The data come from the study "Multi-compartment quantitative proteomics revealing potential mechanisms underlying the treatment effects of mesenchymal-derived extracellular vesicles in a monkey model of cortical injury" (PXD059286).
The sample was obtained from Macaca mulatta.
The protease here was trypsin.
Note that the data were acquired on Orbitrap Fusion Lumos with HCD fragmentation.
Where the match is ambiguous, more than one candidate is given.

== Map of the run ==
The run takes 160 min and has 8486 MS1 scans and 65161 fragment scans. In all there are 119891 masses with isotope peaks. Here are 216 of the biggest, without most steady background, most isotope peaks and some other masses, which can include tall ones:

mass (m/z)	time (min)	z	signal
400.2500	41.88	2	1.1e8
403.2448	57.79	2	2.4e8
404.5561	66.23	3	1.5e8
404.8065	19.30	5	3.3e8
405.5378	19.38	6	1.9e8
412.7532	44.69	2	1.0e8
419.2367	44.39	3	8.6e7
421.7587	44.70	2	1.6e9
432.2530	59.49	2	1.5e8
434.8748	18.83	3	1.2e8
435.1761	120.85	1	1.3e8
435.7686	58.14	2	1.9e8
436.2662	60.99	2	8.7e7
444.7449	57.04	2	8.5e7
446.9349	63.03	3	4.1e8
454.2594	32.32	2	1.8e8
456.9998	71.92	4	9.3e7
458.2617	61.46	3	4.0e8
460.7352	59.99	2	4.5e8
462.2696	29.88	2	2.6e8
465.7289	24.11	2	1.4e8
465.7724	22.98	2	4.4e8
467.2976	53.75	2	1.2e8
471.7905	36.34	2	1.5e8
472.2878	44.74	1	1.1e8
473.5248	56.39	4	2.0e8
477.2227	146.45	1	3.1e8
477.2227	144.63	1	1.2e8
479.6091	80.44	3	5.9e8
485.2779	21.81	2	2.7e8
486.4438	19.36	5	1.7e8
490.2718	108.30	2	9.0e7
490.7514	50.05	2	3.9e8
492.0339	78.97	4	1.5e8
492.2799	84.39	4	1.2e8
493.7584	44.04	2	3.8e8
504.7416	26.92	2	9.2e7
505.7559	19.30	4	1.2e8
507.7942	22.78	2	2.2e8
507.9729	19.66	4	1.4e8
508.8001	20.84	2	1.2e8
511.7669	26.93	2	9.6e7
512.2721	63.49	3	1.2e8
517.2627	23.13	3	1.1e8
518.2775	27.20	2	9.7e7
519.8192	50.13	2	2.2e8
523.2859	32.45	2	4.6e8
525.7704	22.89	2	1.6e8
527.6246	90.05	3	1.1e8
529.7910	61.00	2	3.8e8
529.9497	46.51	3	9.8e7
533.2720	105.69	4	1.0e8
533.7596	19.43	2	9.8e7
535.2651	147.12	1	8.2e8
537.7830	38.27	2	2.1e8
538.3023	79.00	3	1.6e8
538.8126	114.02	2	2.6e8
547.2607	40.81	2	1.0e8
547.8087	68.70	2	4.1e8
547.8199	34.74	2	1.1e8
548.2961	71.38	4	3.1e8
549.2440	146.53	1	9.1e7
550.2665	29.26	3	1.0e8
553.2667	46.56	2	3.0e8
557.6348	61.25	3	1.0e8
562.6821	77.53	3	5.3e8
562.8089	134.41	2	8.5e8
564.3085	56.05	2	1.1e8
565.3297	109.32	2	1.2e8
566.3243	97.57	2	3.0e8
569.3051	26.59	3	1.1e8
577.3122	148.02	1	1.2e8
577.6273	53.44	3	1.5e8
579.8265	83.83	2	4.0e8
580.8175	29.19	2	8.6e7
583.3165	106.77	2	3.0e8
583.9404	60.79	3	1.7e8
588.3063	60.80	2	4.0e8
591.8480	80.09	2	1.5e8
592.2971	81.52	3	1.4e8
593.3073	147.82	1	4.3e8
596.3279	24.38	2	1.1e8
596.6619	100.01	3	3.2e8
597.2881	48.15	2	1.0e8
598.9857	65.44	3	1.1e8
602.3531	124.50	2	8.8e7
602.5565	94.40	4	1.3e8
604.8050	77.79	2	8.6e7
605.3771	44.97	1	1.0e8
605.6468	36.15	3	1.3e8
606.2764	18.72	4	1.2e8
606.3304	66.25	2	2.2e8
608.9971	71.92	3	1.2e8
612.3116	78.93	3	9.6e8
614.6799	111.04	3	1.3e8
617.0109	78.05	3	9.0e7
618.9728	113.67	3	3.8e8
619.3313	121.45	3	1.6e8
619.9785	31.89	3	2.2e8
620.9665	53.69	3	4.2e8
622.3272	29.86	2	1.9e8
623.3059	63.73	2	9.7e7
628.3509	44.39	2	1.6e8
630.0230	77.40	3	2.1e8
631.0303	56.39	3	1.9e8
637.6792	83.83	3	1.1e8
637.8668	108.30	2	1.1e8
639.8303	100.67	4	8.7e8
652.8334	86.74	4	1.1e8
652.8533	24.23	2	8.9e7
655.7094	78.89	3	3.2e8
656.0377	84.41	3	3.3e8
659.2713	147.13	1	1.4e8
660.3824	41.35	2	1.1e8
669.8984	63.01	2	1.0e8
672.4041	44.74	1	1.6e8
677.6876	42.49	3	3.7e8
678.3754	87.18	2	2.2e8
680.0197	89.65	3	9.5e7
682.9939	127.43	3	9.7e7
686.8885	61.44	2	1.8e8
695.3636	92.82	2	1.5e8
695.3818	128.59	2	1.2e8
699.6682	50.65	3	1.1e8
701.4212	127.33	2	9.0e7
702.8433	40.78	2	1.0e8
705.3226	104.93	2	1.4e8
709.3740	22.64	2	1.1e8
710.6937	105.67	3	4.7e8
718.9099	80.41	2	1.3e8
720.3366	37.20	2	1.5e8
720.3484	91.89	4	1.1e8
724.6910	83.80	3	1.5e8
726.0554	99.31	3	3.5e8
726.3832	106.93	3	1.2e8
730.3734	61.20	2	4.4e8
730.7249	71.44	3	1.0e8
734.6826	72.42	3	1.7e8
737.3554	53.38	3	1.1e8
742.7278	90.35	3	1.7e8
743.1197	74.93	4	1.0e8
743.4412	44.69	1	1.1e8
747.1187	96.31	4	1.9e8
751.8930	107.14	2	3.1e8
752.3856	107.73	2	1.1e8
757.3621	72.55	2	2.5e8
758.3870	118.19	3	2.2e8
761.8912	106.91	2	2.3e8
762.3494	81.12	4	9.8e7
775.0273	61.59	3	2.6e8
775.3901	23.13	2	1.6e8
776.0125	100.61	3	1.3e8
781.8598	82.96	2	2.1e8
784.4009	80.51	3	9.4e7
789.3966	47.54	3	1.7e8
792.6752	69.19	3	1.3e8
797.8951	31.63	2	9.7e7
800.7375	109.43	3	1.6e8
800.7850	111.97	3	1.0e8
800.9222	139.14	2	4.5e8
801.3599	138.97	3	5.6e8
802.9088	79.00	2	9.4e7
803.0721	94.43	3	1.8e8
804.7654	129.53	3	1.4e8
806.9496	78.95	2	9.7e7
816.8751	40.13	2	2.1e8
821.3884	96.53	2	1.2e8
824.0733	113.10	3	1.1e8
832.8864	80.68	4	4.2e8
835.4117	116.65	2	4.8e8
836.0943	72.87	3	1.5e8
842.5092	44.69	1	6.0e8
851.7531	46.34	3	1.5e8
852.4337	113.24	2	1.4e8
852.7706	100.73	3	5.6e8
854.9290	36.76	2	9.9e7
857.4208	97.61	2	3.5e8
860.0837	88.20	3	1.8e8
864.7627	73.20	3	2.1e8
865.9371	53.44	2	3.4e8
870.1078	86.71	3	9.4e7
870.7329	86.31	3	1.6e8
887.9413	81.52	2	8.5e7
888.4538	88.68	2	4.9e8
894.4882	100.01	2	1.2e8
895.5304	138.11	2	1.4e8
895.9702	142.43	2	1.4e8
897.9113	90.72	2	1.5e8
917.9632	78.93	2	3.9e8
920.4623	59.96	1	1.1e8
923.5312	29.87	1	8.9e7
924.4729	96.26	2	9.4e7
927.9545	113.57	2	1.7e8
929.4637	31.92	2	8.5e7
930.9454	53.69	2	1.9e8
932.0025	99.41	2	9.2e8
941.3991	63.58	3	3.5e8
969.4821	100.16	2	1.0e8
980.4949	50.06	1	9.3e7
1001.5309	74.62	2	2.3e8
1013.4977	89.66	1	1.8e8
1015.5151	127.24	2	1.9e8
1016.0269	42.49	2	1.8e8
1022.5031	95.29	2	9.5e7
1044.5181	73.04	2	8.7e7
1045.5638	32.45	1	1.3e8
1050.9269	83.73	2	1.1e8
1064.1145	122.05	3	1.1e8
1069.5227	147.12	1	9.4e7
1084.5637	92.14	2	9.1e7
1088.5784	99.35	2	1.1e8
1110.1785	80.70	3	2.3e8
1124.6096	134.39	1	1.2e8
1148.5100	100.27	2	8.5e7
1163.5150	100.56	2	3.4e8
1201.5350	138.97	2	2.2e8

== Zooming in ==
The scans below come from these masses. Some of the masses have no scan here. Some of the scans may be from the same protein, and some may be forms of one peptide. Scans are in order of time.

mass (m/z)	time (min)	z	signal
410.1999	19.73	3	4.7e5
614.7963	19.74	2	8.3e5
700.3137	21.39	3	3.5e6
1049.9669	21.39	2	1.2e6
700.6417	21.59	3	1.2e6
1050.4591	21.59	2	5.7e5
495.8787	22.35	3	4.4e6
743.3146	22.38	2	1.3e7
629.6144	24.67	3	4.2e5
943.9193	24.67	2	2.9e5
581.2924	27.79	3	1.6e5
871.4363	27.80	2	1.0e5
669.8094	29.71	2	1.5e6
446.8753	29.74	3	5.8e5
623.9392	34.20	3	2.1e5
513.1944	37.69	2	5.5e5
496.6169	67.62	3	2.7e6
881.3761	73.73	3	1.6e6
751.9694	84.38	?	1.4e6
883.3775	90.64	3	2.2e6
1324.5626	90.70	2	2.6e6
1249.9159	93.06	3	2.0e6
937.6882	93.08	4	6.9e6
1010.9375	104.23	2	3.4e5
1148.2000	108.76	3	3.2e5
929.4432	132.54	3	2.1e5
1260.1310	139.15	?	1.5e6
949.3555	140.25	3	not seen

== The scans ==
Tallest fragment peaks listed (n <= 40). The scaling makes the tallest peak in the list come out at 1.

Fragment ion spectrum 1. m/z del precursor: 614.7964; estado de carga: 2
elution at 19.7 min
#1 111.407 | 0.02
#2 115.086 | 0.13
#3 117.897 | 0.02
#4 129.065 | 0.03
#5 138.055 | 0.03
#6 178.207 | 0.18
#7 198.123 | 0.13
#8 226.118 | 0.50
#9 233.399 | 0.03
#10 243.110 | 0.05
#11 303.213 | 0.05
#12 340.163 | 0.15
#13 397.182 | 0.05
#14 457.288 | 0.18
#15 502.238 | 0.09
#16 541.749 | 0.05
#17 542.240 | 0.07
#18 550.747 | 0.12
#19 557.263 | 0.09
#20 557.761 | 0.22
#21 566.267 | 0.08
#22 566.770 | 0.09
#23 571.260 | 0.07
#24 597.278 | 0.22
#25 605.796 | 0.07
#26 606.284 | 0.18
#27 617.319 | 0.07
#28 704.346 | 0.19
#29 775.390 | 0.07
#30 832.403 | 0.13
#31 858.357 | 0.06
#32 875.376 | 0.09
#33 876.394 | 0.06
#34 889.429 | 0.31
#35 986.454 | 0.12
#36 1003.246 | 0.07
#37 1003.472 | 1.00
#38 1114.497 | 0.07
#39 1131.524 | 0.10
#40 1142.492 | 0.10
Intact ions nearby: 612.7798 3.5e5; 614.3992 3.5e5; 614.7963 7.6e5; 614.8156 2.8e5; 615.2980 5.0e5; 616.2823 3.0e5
Interpretation: PQNGGASC(+57.02)PGRK
ID confidence: 0.99
From: Complement C8 alpha chain (C8A, F6U5Q9)
Assigned peaks:
129.07: internal-GA
198.12: a2
226.12: b2
243.11: internal-QN
303.21: y2
340.16: b3
397.18: b4
457.29: y4
502.24: y10++
541.75: b11++
557.26: y11-H2O++
557.76: y11-NH3++
566.27: y11++
566.77: y11++ isotope
605.80: precursor-H2O++
606.28: precursor-NH3++
617.32: y5
704.35: y6
775.39: y7
832.40: y8
889.43: y9
986.45: y10-NH3
1003.47: y10
1114.50: y11-NH3
1131.52: y11

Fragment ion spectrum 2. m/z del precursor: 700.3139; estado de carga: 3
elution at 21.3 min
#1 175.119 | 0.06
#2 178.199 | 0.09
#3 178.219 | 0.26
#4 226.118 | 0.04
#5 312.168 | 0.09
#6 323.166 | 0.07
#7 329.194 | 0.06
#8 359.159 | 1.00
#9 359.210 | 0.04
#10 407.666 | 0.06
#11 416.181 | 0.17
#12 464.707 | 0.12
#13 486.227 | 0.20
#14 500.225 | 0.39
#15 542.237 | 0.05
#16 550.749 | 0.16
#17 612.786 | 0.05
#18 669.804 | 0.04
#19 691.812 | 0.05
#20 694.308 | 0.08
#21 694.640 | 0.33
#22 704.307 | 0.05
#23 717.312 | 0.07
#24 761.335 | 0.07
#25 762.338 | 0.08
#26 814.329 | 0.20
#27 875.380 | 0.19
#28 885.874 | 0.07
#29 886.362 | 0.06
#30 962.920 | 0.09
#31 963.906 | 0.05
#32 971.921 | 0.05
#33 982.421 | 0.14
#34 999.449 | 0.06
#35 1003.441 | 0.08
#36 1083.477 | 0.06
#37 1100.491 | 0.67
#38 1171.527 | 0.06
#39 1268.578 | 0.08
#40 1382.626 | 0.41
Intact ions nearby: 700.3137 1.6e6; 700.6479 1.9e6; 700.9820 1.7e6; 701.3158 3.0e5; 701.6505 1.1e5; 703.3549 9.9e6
Interpretation: RREC(+57.02)DNPAPQNGGASC(+57.02)PGR
ID confidence: 0.99
From: Complement C8 alpha chain (C8A, F6U5Q9)
Assigned peaks:
175.12: y1
226.12: internal-PQ
312.17: y3-NH3
329.19: y3
359.16: b5++
407.67: b6-NH3++
416.18: b6++
464.71: b7++
500.23: b8++
542.24: y11-NH3++
550.75: y11++
612.79: b10++
669.80: b11++
691.81: y14++
694.31: precursor-H2O+++
694.64: precursor-NH3+++
717.31: b5
761.34: y8
762.34: b14++
814.33: b6-NH3
875.38: y9
885.87: b16++
962.92: b18++
971.92: y18++
982.42: b8-NH3
999.45: b8
1003.44: y10
1100.49: y11
1171.53: y12
1268.58: y13
1382.63: y14

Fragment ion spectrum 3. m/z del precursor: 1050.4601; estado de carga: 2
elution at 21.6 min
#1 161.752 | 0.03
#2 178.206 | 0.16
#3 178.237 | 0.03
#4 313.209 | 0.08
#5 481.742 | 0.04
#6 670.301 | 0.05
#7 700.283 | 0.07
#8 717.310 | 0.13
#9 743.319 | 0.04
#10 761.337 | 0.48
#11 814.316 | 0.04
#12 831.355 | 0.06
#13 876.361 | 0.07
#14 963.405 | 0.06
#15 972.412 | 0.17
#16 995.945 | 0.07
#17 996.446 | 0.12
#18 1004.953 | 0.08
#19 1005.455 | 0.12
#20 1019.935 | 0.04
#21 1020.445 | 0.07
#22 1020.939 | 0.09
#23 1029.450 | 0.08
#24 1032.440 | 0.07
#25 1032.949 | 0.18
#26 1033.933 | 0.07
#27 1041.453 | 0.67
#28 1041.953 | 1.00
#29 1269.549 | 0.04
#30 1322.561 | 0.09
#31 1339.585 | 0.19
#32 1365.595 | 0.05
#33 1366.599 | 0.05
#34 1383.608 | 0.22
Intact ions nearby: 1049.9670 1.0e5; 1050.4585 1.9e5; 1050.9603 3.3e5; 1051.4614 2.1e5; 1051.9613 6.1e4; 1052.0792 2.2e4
Against scan 2, this peptide measures about 0.99 Da heavier. Recurring here: scan 2's b5 and y8. Moved by the same mass, divided by the ion's charge: that scan's b11++ to 670.30, b18++ to 963.41, y9 to 876.36, y14 to 1383.61, y18++ to 972.41.
Interpretation: RREC(+57.02)DNPAPQN(+0.98)GGASC(+57.02)PGR
ID confidence: 0.90
From: Complement C8 alpha chain (C8A, F6U5Q9)
Assigned peaks:
313.21: b2
670.30: b11++
700.28: b5-NH3
717.31: b5
743.32: y8-H2O
761.34: y8
831.36: b6
876.36: y9
963.41: b18++
972.41: y18++
1041.45: precursor-H2O++
1041.95: precursor-NH3++
1322.56: b11-NH3
1339.59: b11
1365.60: y14-H2O
1366.60: y14-H2O isotope
1383.61: y14

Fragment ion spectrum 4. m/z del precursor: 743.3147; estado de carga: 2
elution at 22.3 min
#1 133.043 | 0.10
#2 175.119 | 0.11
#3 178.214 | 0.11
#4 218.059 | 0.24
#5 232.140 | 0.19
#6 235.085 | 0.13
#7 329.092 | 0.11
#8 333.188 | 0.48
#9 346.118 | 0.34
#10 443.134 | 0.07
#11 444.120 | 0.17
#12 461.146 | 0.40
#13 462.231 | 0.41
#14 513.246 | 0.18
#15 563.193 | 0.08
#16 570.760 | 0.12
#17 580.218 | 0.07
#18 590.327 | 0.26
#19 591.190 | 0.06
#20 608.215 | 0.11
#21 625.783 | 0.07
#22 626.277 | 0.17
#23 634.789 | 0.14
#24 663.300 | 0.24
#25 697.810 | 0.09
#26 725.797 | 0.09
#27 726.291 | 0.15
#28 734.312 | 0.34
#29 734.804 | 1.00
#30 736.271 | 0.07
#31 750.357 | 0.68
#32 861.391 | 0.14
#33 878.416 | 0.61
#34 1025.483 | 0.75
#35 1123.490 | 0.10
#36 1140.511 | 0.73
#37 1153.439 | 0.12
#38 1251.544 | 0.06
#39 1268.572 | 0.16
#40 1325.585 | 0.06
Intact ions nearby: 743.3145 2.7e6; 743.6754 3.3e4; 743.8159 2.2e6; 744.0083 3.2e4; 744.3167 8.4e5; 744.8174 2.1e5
Interpretation: C(+57.02)GQDFQC(+57.02)KETGR
ID confidence: 0.99
From: Complement C8 alpha chain (C8A, F6U5Q9)
Assigned peaks:
133.04: a1
175.12: y1
218.06: b2
232.14: y2
329.09: b3-NH3
333.19: y3
346.12: b3
443.13: b4-H2O
444.12: b4-NH3
461.15: b4
462.23: y4
513.25: y8++
570.76: y9++
580.22: a5
590.33: y5
591.19: b5-NH3
608.22: b5
625.78: y10-H2O++
626.28: y10-NH3++
634.79: y10++
663.30: y11++
734.31: precursor-H2O++
734.80: precursor-NH3++
736.27: b6
750.36: y6
861.39: y7-NH3
878.42: y7
1025.48: y8
1123.49: y9-NH3
1140.51: y9
1153.44: b9
1251.54: y10-NH3
1268.57: y10
1325.59: y11

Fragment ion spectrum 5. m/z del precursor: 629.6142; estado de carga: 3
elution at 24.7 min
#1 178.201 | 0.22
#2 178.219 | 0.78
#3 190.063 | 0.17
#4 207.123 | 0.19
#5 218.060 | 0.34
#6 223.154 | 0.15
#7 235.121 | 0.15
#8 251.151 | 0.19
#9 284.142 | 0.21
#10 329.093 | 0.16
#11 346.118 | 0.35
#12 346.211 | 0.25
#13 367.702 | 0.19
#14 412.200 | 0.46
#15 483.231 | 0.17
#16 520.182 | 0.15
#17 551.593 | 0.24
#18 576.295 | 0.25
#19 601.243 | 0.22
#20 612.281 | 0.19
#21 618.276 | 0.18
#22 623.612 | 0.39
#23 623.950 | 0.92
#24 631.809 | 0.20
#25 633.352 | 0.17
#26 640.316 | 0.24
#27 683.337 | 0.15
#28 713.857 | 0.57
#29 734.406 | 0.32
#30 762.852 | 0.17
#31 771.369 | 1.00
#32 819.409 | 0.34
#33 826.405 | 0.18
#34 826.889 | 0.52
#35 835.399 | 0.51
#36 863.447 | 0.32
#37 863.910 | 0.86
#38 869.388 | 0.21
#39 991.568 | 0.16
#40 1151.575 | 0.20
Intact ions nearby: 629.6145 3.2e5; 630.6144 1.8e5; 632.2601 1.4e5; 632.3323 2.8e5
Against scan 4, the neutral mass is about 401.21 Da heavier. Recurring here: that scan's b2 and b3. Moved by the same mass, divided by the ion's charge: that scan's y2 to 633.35 (y5 here), y3 to 734.41 (y6 here), y4 to 863.45 (y7 here), y6 to 1151.58 (y9 here), y8++ to 713.86 (y11++ here).
Interpretation: C(+57.02)GQDFQC(+57.02)KETGRC(+57.02)LK
ID confidence: 0.99
From: Complement C8 alpha chain (C8A, F6U5Q9)
Assigned peaks:
190.06: a2
218.06: b2
329.09: b3-NH3
346.12: b3
367.70: y6++
576.30: y9++
623.61: precursor-H2O+++
623.95: precursor-NH3+++
631.81: y10-NH3++
633.35: y5
640.32: y10++
713.86: y11++
734.41: y6
762.85: y12-NH3++
771.37: y12++
826.41: y13-H2O++
826.89: y13-NH3++
835.40: y13++
863.45: y7
863.91: y14++
1151.58: y9

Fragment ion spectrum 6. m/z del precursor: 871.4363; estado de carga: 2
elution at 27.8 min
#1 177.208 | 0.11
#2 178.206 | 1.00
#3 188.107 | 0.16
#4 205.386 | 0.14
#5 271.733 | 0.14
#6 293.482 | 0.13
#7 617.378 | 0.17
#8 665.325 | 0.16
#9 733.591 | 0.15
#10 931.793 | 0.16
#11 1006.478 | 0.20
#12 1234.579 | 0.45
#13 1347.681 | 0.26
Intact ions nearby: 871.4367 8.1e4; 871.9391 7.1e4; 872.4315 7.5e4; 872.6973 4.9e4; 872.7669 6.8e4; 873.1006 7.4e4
Interpretation: VASHLEVNC(+57.02)DKSNLR
ID confidence: 0.90
From: Platelet glycoprotein Ib alpha chain (GPIbA, B8XNP4)
Assigned peaks:
617.38: y5
665.33: y11-H2O++
1006.48: y8
1234.58: y10
1347.68: y11

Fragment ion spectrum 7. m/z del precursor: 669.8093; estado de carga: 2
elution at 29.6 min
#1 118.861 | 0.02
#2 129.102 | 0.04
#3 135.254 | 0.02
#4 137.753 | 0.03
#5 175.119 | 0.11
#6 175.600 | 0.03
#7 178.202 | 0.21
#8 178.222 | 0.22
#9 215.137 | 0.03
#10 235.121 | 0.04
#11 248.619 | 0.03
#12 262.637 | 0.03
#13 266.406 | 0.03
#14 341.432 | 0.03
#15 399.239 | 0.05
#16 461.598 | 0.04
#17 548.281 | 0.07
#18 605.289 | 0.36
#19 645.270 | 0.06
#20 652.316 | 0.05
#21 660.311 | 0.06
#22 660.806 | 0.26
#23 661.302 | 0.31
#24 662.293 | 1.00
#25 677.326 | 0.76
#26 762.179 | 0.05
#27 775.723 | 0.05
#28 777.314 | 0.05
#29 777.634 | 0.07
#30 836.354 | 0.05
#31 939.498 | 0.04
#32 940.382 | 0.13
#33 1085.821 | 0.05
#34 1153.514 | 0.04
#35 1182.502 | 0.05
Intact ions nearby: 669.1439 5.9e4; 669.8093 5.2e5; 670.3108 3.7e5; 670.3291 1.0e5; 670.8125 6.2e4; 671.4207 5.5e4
Interpretation: ELRYDPTC(+57.02)ER
ID confidence: 0.99
From: Complement C8 alpha chain (C8A, F6U5Q9)
Assigned peaks:
175.12: y1
215.14: a2
399.24: b3
548.28: internal-LRYD
605.29: y9++
645.27: y5-NH3
660.81: precursor-H2O++
661.30: precursor-NH3++
662.29: y5
677.33: b5
777.31: y6
940.38: y7

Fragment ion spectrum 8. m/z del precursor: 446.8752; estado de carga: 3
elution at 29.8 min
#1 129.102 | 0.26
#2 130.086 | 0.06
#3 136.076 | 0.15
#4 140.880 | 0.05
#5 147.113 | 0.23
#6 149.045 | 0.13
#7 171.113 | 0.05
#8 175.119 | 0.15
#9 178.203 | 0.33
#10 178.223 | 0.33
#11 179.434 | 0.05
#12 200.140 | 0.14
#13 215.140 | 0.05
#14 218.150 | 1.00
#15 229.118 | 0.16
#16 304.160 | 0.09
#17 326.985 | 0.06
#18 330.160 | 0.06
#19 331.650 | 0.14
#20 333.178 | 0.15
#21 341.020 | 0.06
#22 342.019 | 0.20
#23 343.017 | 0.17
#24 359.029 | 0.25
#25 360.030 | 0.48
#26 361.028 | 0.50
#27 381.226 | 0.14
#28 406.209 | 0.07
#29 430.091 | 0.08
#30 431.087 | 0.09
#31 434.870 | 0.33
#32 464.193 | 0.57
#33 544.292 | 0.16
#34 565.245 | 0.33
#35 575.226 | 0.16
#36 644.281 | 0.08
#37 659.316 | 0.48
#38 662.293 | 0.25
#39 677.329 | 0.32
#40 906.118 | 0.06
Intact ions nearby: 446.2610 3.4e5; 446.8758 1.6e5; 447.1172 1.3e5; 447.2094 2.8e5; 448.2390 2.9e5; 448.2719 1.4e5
Same neutral mass as scan 7, at another charge and at about the same time. Recurring here: scan 7's b5, y1 and y5.
Interpretation: ELRYDPTC(+57.02)ER
ID confidence: 0.99
From: Complement C8 alpha chain (C8A, F6U5Q9)
Assigned peaks:
136.08: Imm-Y
175.12: y1
215.14: a2
304.16: y2
330.16: b5-H2O++
331.65: y5++
381.23: b3-H2O
464.19: y3
544.29: b4-H2O
565.25: y4
644.28: y5-H2O
659.32: b5-H2O
662.29: y5
677.33: b5

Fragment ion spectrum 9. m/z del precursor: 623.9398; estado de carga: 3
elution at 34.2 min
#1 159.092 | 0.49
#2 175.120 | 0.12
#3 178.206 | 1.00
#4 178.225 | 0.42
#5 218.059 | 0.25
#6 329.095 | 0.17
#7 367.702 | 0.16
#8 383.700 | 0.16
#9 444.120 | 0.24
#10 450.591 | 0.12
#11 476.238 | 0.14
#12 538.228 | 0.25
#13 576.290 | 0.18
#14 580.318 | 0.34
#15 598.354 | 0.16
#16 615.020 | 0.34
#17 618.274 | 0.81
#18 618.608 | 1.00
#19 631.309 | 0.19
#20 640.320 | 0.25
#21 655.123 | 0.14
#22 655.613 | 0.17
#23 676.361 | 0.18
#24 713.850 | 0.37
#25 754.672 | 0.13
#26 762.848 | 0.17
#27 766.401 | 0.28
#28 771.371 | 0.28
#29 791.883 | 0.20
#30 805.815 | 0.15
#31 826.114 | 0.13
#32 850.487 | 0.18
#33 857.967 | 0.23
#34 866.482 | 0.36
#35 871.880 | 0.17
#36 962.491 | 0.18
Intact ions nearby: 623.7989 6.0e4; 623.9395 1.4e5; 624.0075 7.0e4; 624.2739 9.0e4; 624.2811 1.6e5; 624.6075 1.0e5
Against scan 5, this peptide measures about 17.02 Da lighter. Shared peaks include that scan's b2, y6++, y9++, y10++, y11++ and y12++. Shifted by that mass: scan 5's b3 to 329.10.
Interpretation: C(+57.02)GQ(-17.03)DFQC(+57.02)KETGRC(+57.02)LK
ID confidence: 0.90
From: Complement C8 alpha chain (C8A, F6U5Q9)
Assigned peaks:
218.06: b2
329.10: b3
367.70: y6++
444.12: b4
576.29: y9++
618.27: precursor-NH3+++
618.61: precursor-NH3+++ isotope
631.31: y10-H2O++
640.32: y10++
713.85: y11++
762.85: y12-NH3++
771.37: y12++
805.82: b13++

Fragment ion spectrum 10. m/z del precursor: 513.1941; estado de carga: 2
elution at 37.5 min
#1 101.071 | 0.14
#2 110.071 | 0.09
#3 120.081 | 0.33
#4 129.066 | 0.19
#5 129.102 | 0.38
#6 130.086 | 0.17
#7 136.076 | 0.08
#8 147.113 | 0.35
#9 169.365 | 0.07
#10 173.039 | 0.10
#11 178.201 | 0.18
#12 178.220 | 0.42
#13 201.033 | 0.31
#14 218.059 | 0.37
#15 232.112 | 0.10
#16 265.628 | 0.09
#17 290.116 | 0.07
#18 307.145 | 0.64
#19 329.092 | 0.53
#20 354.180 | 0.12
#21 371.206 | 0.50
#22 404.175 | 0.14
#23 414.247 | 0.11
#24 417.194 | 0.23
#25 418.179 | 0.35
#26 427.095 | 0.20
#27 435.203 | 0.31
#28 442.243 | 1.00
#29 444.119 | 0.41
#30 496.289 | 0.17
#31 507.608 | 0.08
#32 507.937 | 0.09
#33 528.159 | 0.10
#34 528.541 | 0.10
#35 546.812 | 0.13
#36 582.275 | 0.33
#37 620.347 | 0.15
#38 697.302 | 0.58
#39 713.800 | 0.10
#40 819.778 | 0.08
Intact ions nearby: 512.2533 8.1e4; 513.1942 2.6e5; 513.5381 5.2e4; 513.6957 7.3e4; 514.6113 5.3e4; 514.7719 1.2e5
Interpretation: C(+39.99)GQDFQC(+57.02)K
ID confidence: 0.75
Could also be: something else (0.25)
From: Complement C8 alpha chain (C8A, F6U5Q9), if the peptide is right
Assigned peaks:
101.07: Imm-Q
120.08: Imm-F
129.10: y1-H2O
130.09: y1-NH3
147.11: y1
173.04: a2
201.03: b2
290.12: y2-NH3
307.15: y2
329.09: b3
404.18: y6-H2O++
417.19: y3-H2O
418.18: y3-NH3
427.10: b4-NH3
435.20: y3
444.12: b4
582.28: y4
697.30: y5

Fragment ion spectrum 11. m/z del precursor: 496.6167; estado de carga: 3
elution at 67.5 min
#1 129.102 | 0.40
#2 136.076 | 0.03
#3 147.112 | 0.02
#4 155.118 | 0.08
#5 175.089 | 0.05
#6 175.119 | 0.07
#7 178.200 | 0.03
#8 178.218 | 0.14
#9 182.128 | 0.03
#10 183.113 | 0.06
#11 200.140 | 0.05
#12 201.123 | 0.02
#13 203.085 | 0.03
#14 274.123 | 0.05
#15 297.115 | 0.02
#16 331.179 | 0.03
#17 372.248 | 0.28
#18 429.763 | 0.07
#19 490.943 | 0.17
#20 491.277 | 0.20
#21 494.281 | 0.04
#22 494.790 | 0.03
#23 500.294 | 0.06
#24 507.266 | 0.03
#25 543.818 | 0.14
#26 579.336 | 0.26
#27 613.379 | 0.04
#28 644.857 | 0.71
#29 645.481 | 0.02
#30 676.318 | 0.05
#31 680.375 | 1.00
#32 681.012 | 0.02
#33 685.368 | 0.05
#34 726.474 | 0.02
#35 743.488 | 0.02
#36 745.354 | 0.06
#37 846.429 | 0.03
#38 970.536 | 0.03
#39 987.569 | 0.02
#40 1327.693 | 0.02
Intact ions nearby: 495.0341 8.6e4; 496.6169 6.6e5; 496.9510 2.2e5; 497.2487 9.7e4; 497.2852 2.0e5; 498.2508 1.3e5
Interpretation: KAMAVEDIISRVR
ID confidence: 0.99
From: Complement C8 alpha chain (C8A, F6U5Q9)
Assigned peaks:
175.09: internal-AM-CO
175.12: y1
182.13: b2-H2O
183.11: b2-NH3
200.14: b2
201.12: internal-IS
203.09: internal-AM
274.12: internal-AMA
331.18: b3
372.25: y6++
429.76: y7++
490.94: precursor-NH3+++
491.28: precursor-NH3+++ isotope
494.28: y8++
500.29: y4-NH3
543.82: y9++
579.34: y10++
613.38: y5-NH3
644.86: y11++
680.38: y12++
743.49: y6
745.35: b7
970.54: y8-NH3
987.57: y8

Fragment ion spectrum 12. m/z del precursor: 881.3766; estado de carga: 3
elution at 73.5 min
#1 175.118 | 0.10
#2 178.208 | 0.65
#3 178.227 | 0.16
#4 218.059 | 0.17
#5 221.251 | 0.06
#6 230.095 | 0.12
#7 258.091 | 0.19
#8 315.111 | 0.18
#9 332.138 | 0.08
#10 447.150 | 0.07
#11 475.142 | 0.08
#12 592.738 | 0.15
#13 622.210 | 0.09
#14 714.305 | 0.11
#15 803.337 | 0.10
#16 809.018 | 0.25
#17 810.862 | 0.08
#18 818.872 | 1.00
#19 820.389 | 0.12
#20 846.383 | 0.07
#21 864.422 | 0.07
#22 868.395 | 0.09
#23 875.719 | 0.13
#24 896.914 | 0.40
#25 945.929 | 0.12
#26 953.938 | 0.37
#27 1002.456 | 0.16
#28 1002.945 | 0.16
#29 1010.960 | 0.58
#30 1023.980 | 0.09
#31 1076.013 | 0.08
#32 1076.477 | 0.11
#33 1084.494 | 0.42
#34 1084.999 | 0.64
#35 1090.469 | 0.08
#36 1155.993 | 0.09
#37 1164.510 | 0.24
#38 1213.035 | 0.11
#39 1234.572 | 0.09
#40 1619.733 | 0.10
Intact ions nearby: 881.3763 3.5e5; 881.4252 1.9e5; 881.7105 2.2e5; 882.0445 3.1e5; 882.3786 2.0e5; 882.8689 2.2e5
Interpretation: C(+57.02)GPC(+57.02)FNNGVPILEGTSC(+57.02)RC(+57.02)QC(+57.02)R
ID confidence: 0.99
From: Complement C8 alpha chain (C8A, F6U5Q9)
Assigned peaks:
175.12: y1
218.06: b2
230.10: internal-PC(+57.02)-CO
258.09: internal-PC(+57.02)
315.11: b3
447.15: a4
475.14: b4
592.74: y9++
622.21: b5
809.02: y20+++
818.87: y13++
868.40: y14++
896.91: y15++
953.94: y16++
1010.96: y17++
1084.49: y18++
1085.00: y18++ isotope
1090.47: b19++
1155.99: y19-NH3++
1164.51: y19++
1213.04: y20++

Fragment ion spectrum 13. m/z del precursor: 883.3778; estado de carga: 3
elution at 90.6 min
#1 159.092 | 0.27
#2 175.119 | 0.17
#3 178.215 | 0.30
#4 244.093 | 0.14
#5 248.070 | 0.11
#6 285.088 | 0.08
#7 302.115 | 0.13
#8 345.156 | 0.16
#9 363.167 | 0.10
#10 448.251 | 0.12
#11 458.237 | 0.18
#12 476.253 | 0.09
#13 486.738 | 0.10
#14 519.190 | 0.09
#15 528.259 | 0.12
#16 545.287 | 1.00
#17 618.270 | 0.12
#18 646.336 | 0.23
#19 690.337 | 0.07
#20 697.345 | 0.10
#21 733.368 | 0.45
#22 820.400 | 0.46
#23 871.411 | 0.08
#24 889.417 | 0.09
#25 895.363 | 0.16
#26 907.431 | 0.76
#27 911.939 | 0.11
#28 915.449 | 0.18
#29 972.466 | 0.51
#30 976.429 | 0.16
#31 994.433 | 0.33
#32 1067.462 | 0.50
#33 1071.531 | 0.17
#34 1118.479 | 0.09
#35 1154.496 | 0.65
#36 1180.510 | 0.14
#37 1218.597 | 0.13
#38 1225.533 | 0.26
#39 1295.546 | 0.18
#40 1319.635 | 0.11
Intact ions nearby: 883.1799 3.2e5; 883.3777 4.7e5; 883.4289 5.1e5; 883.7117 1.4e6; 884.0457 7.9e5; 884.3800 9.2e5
Interpretation: FGGTIC(+57.02)SGDVWDQASC(+57.02)SSSTPC(+57.02)IR
ID confidence: 0.99
From: Complement C8 alpha chain (C8A, F6U5Q9)
Assigned peaks:
159.09: Imm-W
175.12: y1
244.09: internal-DQ
248.07: internal-C(+57.02)S
302.12: internal-WD
345.16: b4-H2O
363.17: b4
458.24: b5-H2O
476.25: b5
528.26: y4-NH3
545.29: y4
618.27: b6-H2O
646.34: y5
733.37: y6
820.40: y7
889.42: y8-H2O
895.36: b9
907.43: y8
976.43: b10-H2O
994.43: b10
1067.46: y9
1154.50: y10
1180.51: b11
1225.53: y11
1295.55: b12
Another precursor seems to contribute: EGETKAVDTVHTPEAAANFELTFVGPQHAGSYR (4+, m/z 883.18): y6 690.34, y8 915.45, y9 972.47, y10 1071.53, y11 1218.60

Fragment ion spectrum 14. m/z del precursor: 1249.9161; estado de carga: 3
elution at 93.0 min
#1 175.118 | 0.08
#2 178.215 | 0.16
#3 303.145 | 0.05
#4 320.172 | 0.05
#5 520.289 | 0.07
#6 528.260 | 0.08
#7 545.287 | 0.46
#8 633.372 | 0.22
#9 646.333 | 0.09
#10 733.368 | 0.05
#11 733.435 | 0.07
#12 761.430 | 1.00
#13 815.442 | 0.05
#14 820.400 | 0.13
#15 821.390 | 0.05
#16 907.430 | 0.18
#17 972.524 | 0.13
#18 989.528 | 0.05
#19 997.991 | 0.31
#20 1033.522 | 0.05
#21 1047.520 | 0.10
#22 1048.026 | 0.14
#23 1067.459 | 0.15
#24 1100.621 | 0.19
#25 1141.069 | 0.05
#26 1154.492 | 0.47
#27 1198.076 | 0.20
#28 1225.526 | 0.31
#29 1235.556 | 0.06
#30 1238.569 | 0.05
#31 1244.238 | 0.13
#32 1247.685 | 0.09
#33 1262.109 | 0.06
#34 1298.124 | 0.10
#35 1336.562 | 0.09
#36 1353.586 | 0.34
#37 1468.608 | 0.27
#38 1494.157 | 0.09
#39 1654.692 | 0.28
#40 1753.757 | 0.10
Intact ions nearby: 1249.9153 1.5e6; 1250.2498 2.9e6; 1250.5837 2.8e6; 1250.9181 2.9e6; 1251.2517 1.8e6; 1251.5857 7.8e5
Relative to scan 13, this peptide measures about 1099.61 Da heavier. Shared peaks include that scan's y4, y5, y6, y7, y8, y9, y10 and y11.
Interpretation: YRSLLQPNKFGGTIC(+57.02)SGDVWDQASC(+57.02)SSSTPC(+57.02)IR
ID confidence: 0.99
From: Complement C8 alpha chain (C8A, F6U5Q9)
Assigned peaks:
175.12: y1
303.15: b2-NH3
320.17: b2
520.29: b4
528.26: y4-NH3
545.29: y4
633.37: b5
646.33: y5
733.37: y6
733.44: a6
761.43: b6
820.40: y7
907.43: y8
972.52: b8
997.99: b18++
1047.52: b19++
1048.03: b19++ isotope
1067.46: y9
1100.62: b9
1154.49: y10
1198.08: b21++
1225.53: y11
1244.24: precursor-NH3+++
1247.69: b10
1262.11: b22++
1336.56: y12-NH3
1353.59: y12
1468.61: y13
1494.16: y27++
1654.69: y14
1753.76: y15

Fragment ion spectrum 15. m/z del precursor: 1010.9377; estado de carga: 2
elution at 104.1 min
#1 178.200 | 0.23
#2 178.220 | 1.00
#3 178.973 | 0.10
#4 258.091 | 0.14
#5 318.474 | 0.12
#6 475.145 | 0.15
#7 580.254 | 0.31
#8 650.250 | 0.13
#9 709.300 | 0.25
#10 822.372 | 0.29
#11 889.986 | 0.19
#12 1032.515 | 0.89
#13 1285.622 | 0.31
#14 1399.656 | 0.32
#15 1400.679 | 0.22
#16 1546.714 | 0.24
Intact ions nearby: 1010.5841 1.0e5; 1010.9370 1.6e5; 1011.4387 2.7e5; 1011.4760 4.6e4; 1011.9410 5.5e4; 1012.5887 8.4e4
Interpretation: C(+57.02)GPC(+57.02)FNN(-17.03)GVPILEGTSC(+57.02)R
ID confidence: 0.35
Could also be: something else (0.65)
From: Complement C8 alpha chain (C8A, F6U5Q9), if the peptide is right
Assigned peaks:
258.09: internal-PC(+57.02)
475.15: b4
580.25: y5
709.30: y6
822.37: y7
1032.52: y9
1285.62: y12
1399.66: y13
1546.71: y14

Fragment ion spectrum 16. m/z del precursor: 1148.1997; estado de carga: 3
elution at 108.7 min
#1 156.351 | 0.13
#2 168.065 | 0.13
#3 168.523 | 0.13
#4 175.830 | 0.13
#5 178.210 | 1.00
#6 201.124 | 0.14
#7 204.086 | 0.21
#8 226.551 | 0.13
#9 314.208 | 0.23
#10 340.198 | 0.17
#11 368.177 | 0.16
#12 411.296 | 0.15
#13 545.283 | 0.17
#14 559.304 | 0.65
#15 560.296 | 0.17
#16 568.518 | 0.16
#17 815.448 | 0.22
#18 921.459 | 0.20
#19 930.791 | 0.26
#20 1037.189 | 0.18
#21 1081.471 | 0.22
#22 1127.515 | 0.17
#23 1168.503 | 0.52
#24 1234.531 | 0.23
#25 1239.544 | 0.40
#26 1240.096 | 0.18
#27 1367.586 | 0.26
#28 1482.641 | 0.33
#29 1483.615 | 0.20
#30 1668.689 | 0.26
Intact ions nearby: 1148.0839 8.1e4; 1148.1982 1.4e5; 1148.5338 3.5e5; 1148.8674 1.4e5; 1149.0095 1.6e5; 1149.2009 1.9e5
Interpretation: SLLQPNKFGGTIC(+57.02)SGDVWDQASC(+57.02)SSSTPC(+57.02)IR(+14.02)
ID confidence: 0.35
Could also be: something else (0.65)
From: Complement C8 alpha chain (C8A, F6U5Q9), if the peptide is right
Assigned peaks:
201.12: b2
314.21: b3
340.20: internal-PNK
559.30: y4
921.46: y8
1081.47: y9
1168.50: y10
1239.54: y11
1367.59: y12
1482.64: y13
1668.69: y14

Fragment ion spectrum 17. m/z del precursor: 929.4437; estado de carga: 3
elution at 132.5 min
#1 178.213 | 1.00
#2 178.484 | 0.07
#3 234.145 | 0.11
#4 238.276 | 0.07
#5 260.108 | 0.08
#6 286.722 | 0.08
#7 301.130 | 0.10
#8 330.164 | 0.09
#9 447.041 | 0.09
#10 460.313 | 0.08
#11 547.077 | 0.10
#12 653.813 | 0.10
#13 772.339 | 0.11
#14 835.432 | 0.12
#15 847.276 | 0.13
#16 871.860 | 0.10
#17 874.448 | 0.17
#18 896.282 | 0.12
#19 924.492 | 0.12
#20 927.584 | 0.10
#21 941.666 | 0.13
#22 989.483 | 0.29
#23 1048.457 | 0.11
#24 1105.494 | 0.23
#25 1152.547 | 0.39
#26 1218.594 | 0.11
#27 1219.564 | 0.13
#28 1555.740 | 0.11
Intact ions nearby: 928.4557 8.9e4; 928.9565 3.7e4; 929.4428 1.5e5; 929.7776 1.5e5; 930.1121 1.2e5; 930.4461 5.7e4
Interpretation: YHFEALADTGISSELYDNANDLLSK
ID confidence: 0.90
From: Complement C8 alpha chain (C8A, F6U5Q9)
Assigned peaks:
234.15: y2
301.13: b2
330.16: internal-SEL
460.31: y4
874.45: y8
989.48: y9
1048.46: b9
1105.49: b10
1152.55: y10
1218.59: b11

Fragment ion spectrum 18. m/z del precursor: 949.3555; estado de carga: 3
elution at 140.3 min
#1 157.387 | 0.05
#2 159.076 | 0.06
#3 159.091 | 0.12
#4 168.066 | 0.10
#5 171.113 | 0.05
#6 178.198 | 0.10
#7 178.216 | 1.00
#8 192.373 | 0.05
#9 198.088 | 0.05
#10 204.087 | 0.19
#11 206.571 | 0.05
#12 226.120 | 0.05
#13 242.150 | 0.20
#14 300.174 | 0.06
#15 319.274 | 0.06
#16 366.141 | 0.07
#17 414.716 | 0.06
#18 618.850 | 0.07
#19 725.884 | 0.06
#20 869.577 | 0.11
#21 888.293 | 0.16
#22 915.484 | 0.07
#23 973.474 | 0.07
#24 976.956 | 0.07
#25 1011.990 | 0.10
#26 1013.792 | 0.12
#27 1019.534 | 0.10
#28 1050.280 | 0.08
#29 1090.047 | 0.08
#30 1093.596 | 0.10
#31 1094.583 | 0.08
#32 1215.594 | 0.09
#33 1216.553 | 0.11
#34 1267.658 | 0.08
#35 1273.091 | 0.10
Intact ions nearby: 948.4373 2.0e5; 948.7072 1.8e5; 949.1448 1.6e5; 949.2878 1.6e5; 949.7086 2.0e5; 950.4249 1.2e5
Interpretation: unassigned

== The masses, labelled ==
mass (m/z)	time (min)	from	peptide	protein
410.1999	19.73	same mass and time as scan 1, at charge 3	PQNGGASC(+57.02)PGRK	C8A
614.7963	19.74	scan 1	PQNGGASC(+57.02)PGRK	C8A
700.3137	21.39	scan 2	RREC(+57.02)DNPAPQNGGASC(+57.02)PGR	C8A
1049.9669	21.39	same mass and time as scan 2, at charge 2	RREC(+57.02)DNPAPQNGGASC(+57.02)PGR	C8A
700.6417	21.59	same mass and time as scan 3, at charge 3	RREC(+57.02)DNPAPQN(+0.98)GGASC(+57.02)PGR	C8A
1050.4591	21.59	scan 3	RREC(+57.02)DNPAPQN(+0.98)GGASC(+57.02)PGR	C8A
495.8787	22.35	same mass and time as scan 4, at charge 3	C(+57.02)GQDFQC(+57.02)KETGR	C8A
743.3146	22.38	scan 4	C(+57.02)GQDFQC(+57.02)KETGR	C8A
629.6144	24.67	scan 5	C(+57.02)GQDFQC(+57.02)KETGRC(+57.02)LK	C8A
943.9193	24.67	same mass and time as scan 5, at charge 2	C(+57.02)GQDFQC(+57.02)KETGRC(+57.02)LK	C8A
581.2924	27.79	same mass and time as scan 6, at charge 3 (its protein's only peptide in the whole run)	VASHLEVNC(+57.02)DKSNLR	GPIbA (rests on one peptide)
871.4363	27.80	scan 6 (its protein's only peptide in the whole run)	VASHLEVNC(+57.02)DKSNLR	GPIbA (rests on one peptide)
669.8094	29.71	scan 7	ELRYDPTC(+57.02)ER	C8A
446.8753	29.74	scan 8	ELRYDPTC(+57.02)ER	C8A
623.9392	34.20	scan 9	C(+57.02)GQ(-17.03)DFQC(+57.02)KETGRC(+57.02)LK	C8A
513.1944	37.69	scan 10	C(+39.99)GQDFQC(+57.02)K (uncertain)	C8A, if the peptide is right
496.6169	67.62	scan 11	KAMAVEDIISRVR	C8A
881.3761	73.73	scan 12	C(+57.02)GPC(+57.02)FNNGVPILEGTSC(+57.02)RC(+57.02)QC(+57.02)R	C8A
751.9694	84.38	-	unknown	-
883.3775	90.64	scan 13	FGGTIC(+57.02)SGDVWDQASC(+57.02)SSSTPC(+57.02)IR	C8A
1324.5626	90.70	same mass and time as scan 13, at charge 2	FGGTIC(+57.02)SGDVWDQASC(+57.02)SSSTPC(+57.02)IR	C8A
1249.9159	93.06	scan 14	YRSLLQPNKFGGTIC(+57.02)SGDVWDQASC(+57.02)SSSTPC(+57.02)IR	C8A
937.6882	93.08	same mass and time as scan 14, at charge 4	YRSLLQPNKFGGTIC(+57.02)SGDVWDQASC(+57.02)SSSTPC(+57.02)IR	C8A
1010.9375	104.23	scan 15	C(+57.02)GPC(+57.02)FNN(-17.03)GVPILEGTSC(+57.02)R (only a guess)	C8A, if the peptide is right
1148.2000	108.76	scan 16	SLLQPNKFGGTIC(+57.02)SGDVWDQASC(+57.02)SSSTPC(+57.02)IR(+14.02) (only a guess)	C8A, if the peptide is right
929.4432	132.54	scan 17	YHFEALADTGISSELYDNANDLLSK	C8A
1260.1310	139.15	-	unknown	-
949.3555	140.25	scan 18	unknown	-

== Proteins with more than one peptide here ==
- Scans 1, 2, 3, 4, 5, 7, 8, 9, 11, 12, 13, 14 and 17: 10 peptides of Complement C8 alpha chain (C8A, F6U5Q9). These scans cover residues 60-92, 96-110, 187-196, 215-239, 412-424, 499-520 and 559-578 of its 584 residues. Scans 10, 15 and 16 may belong here too.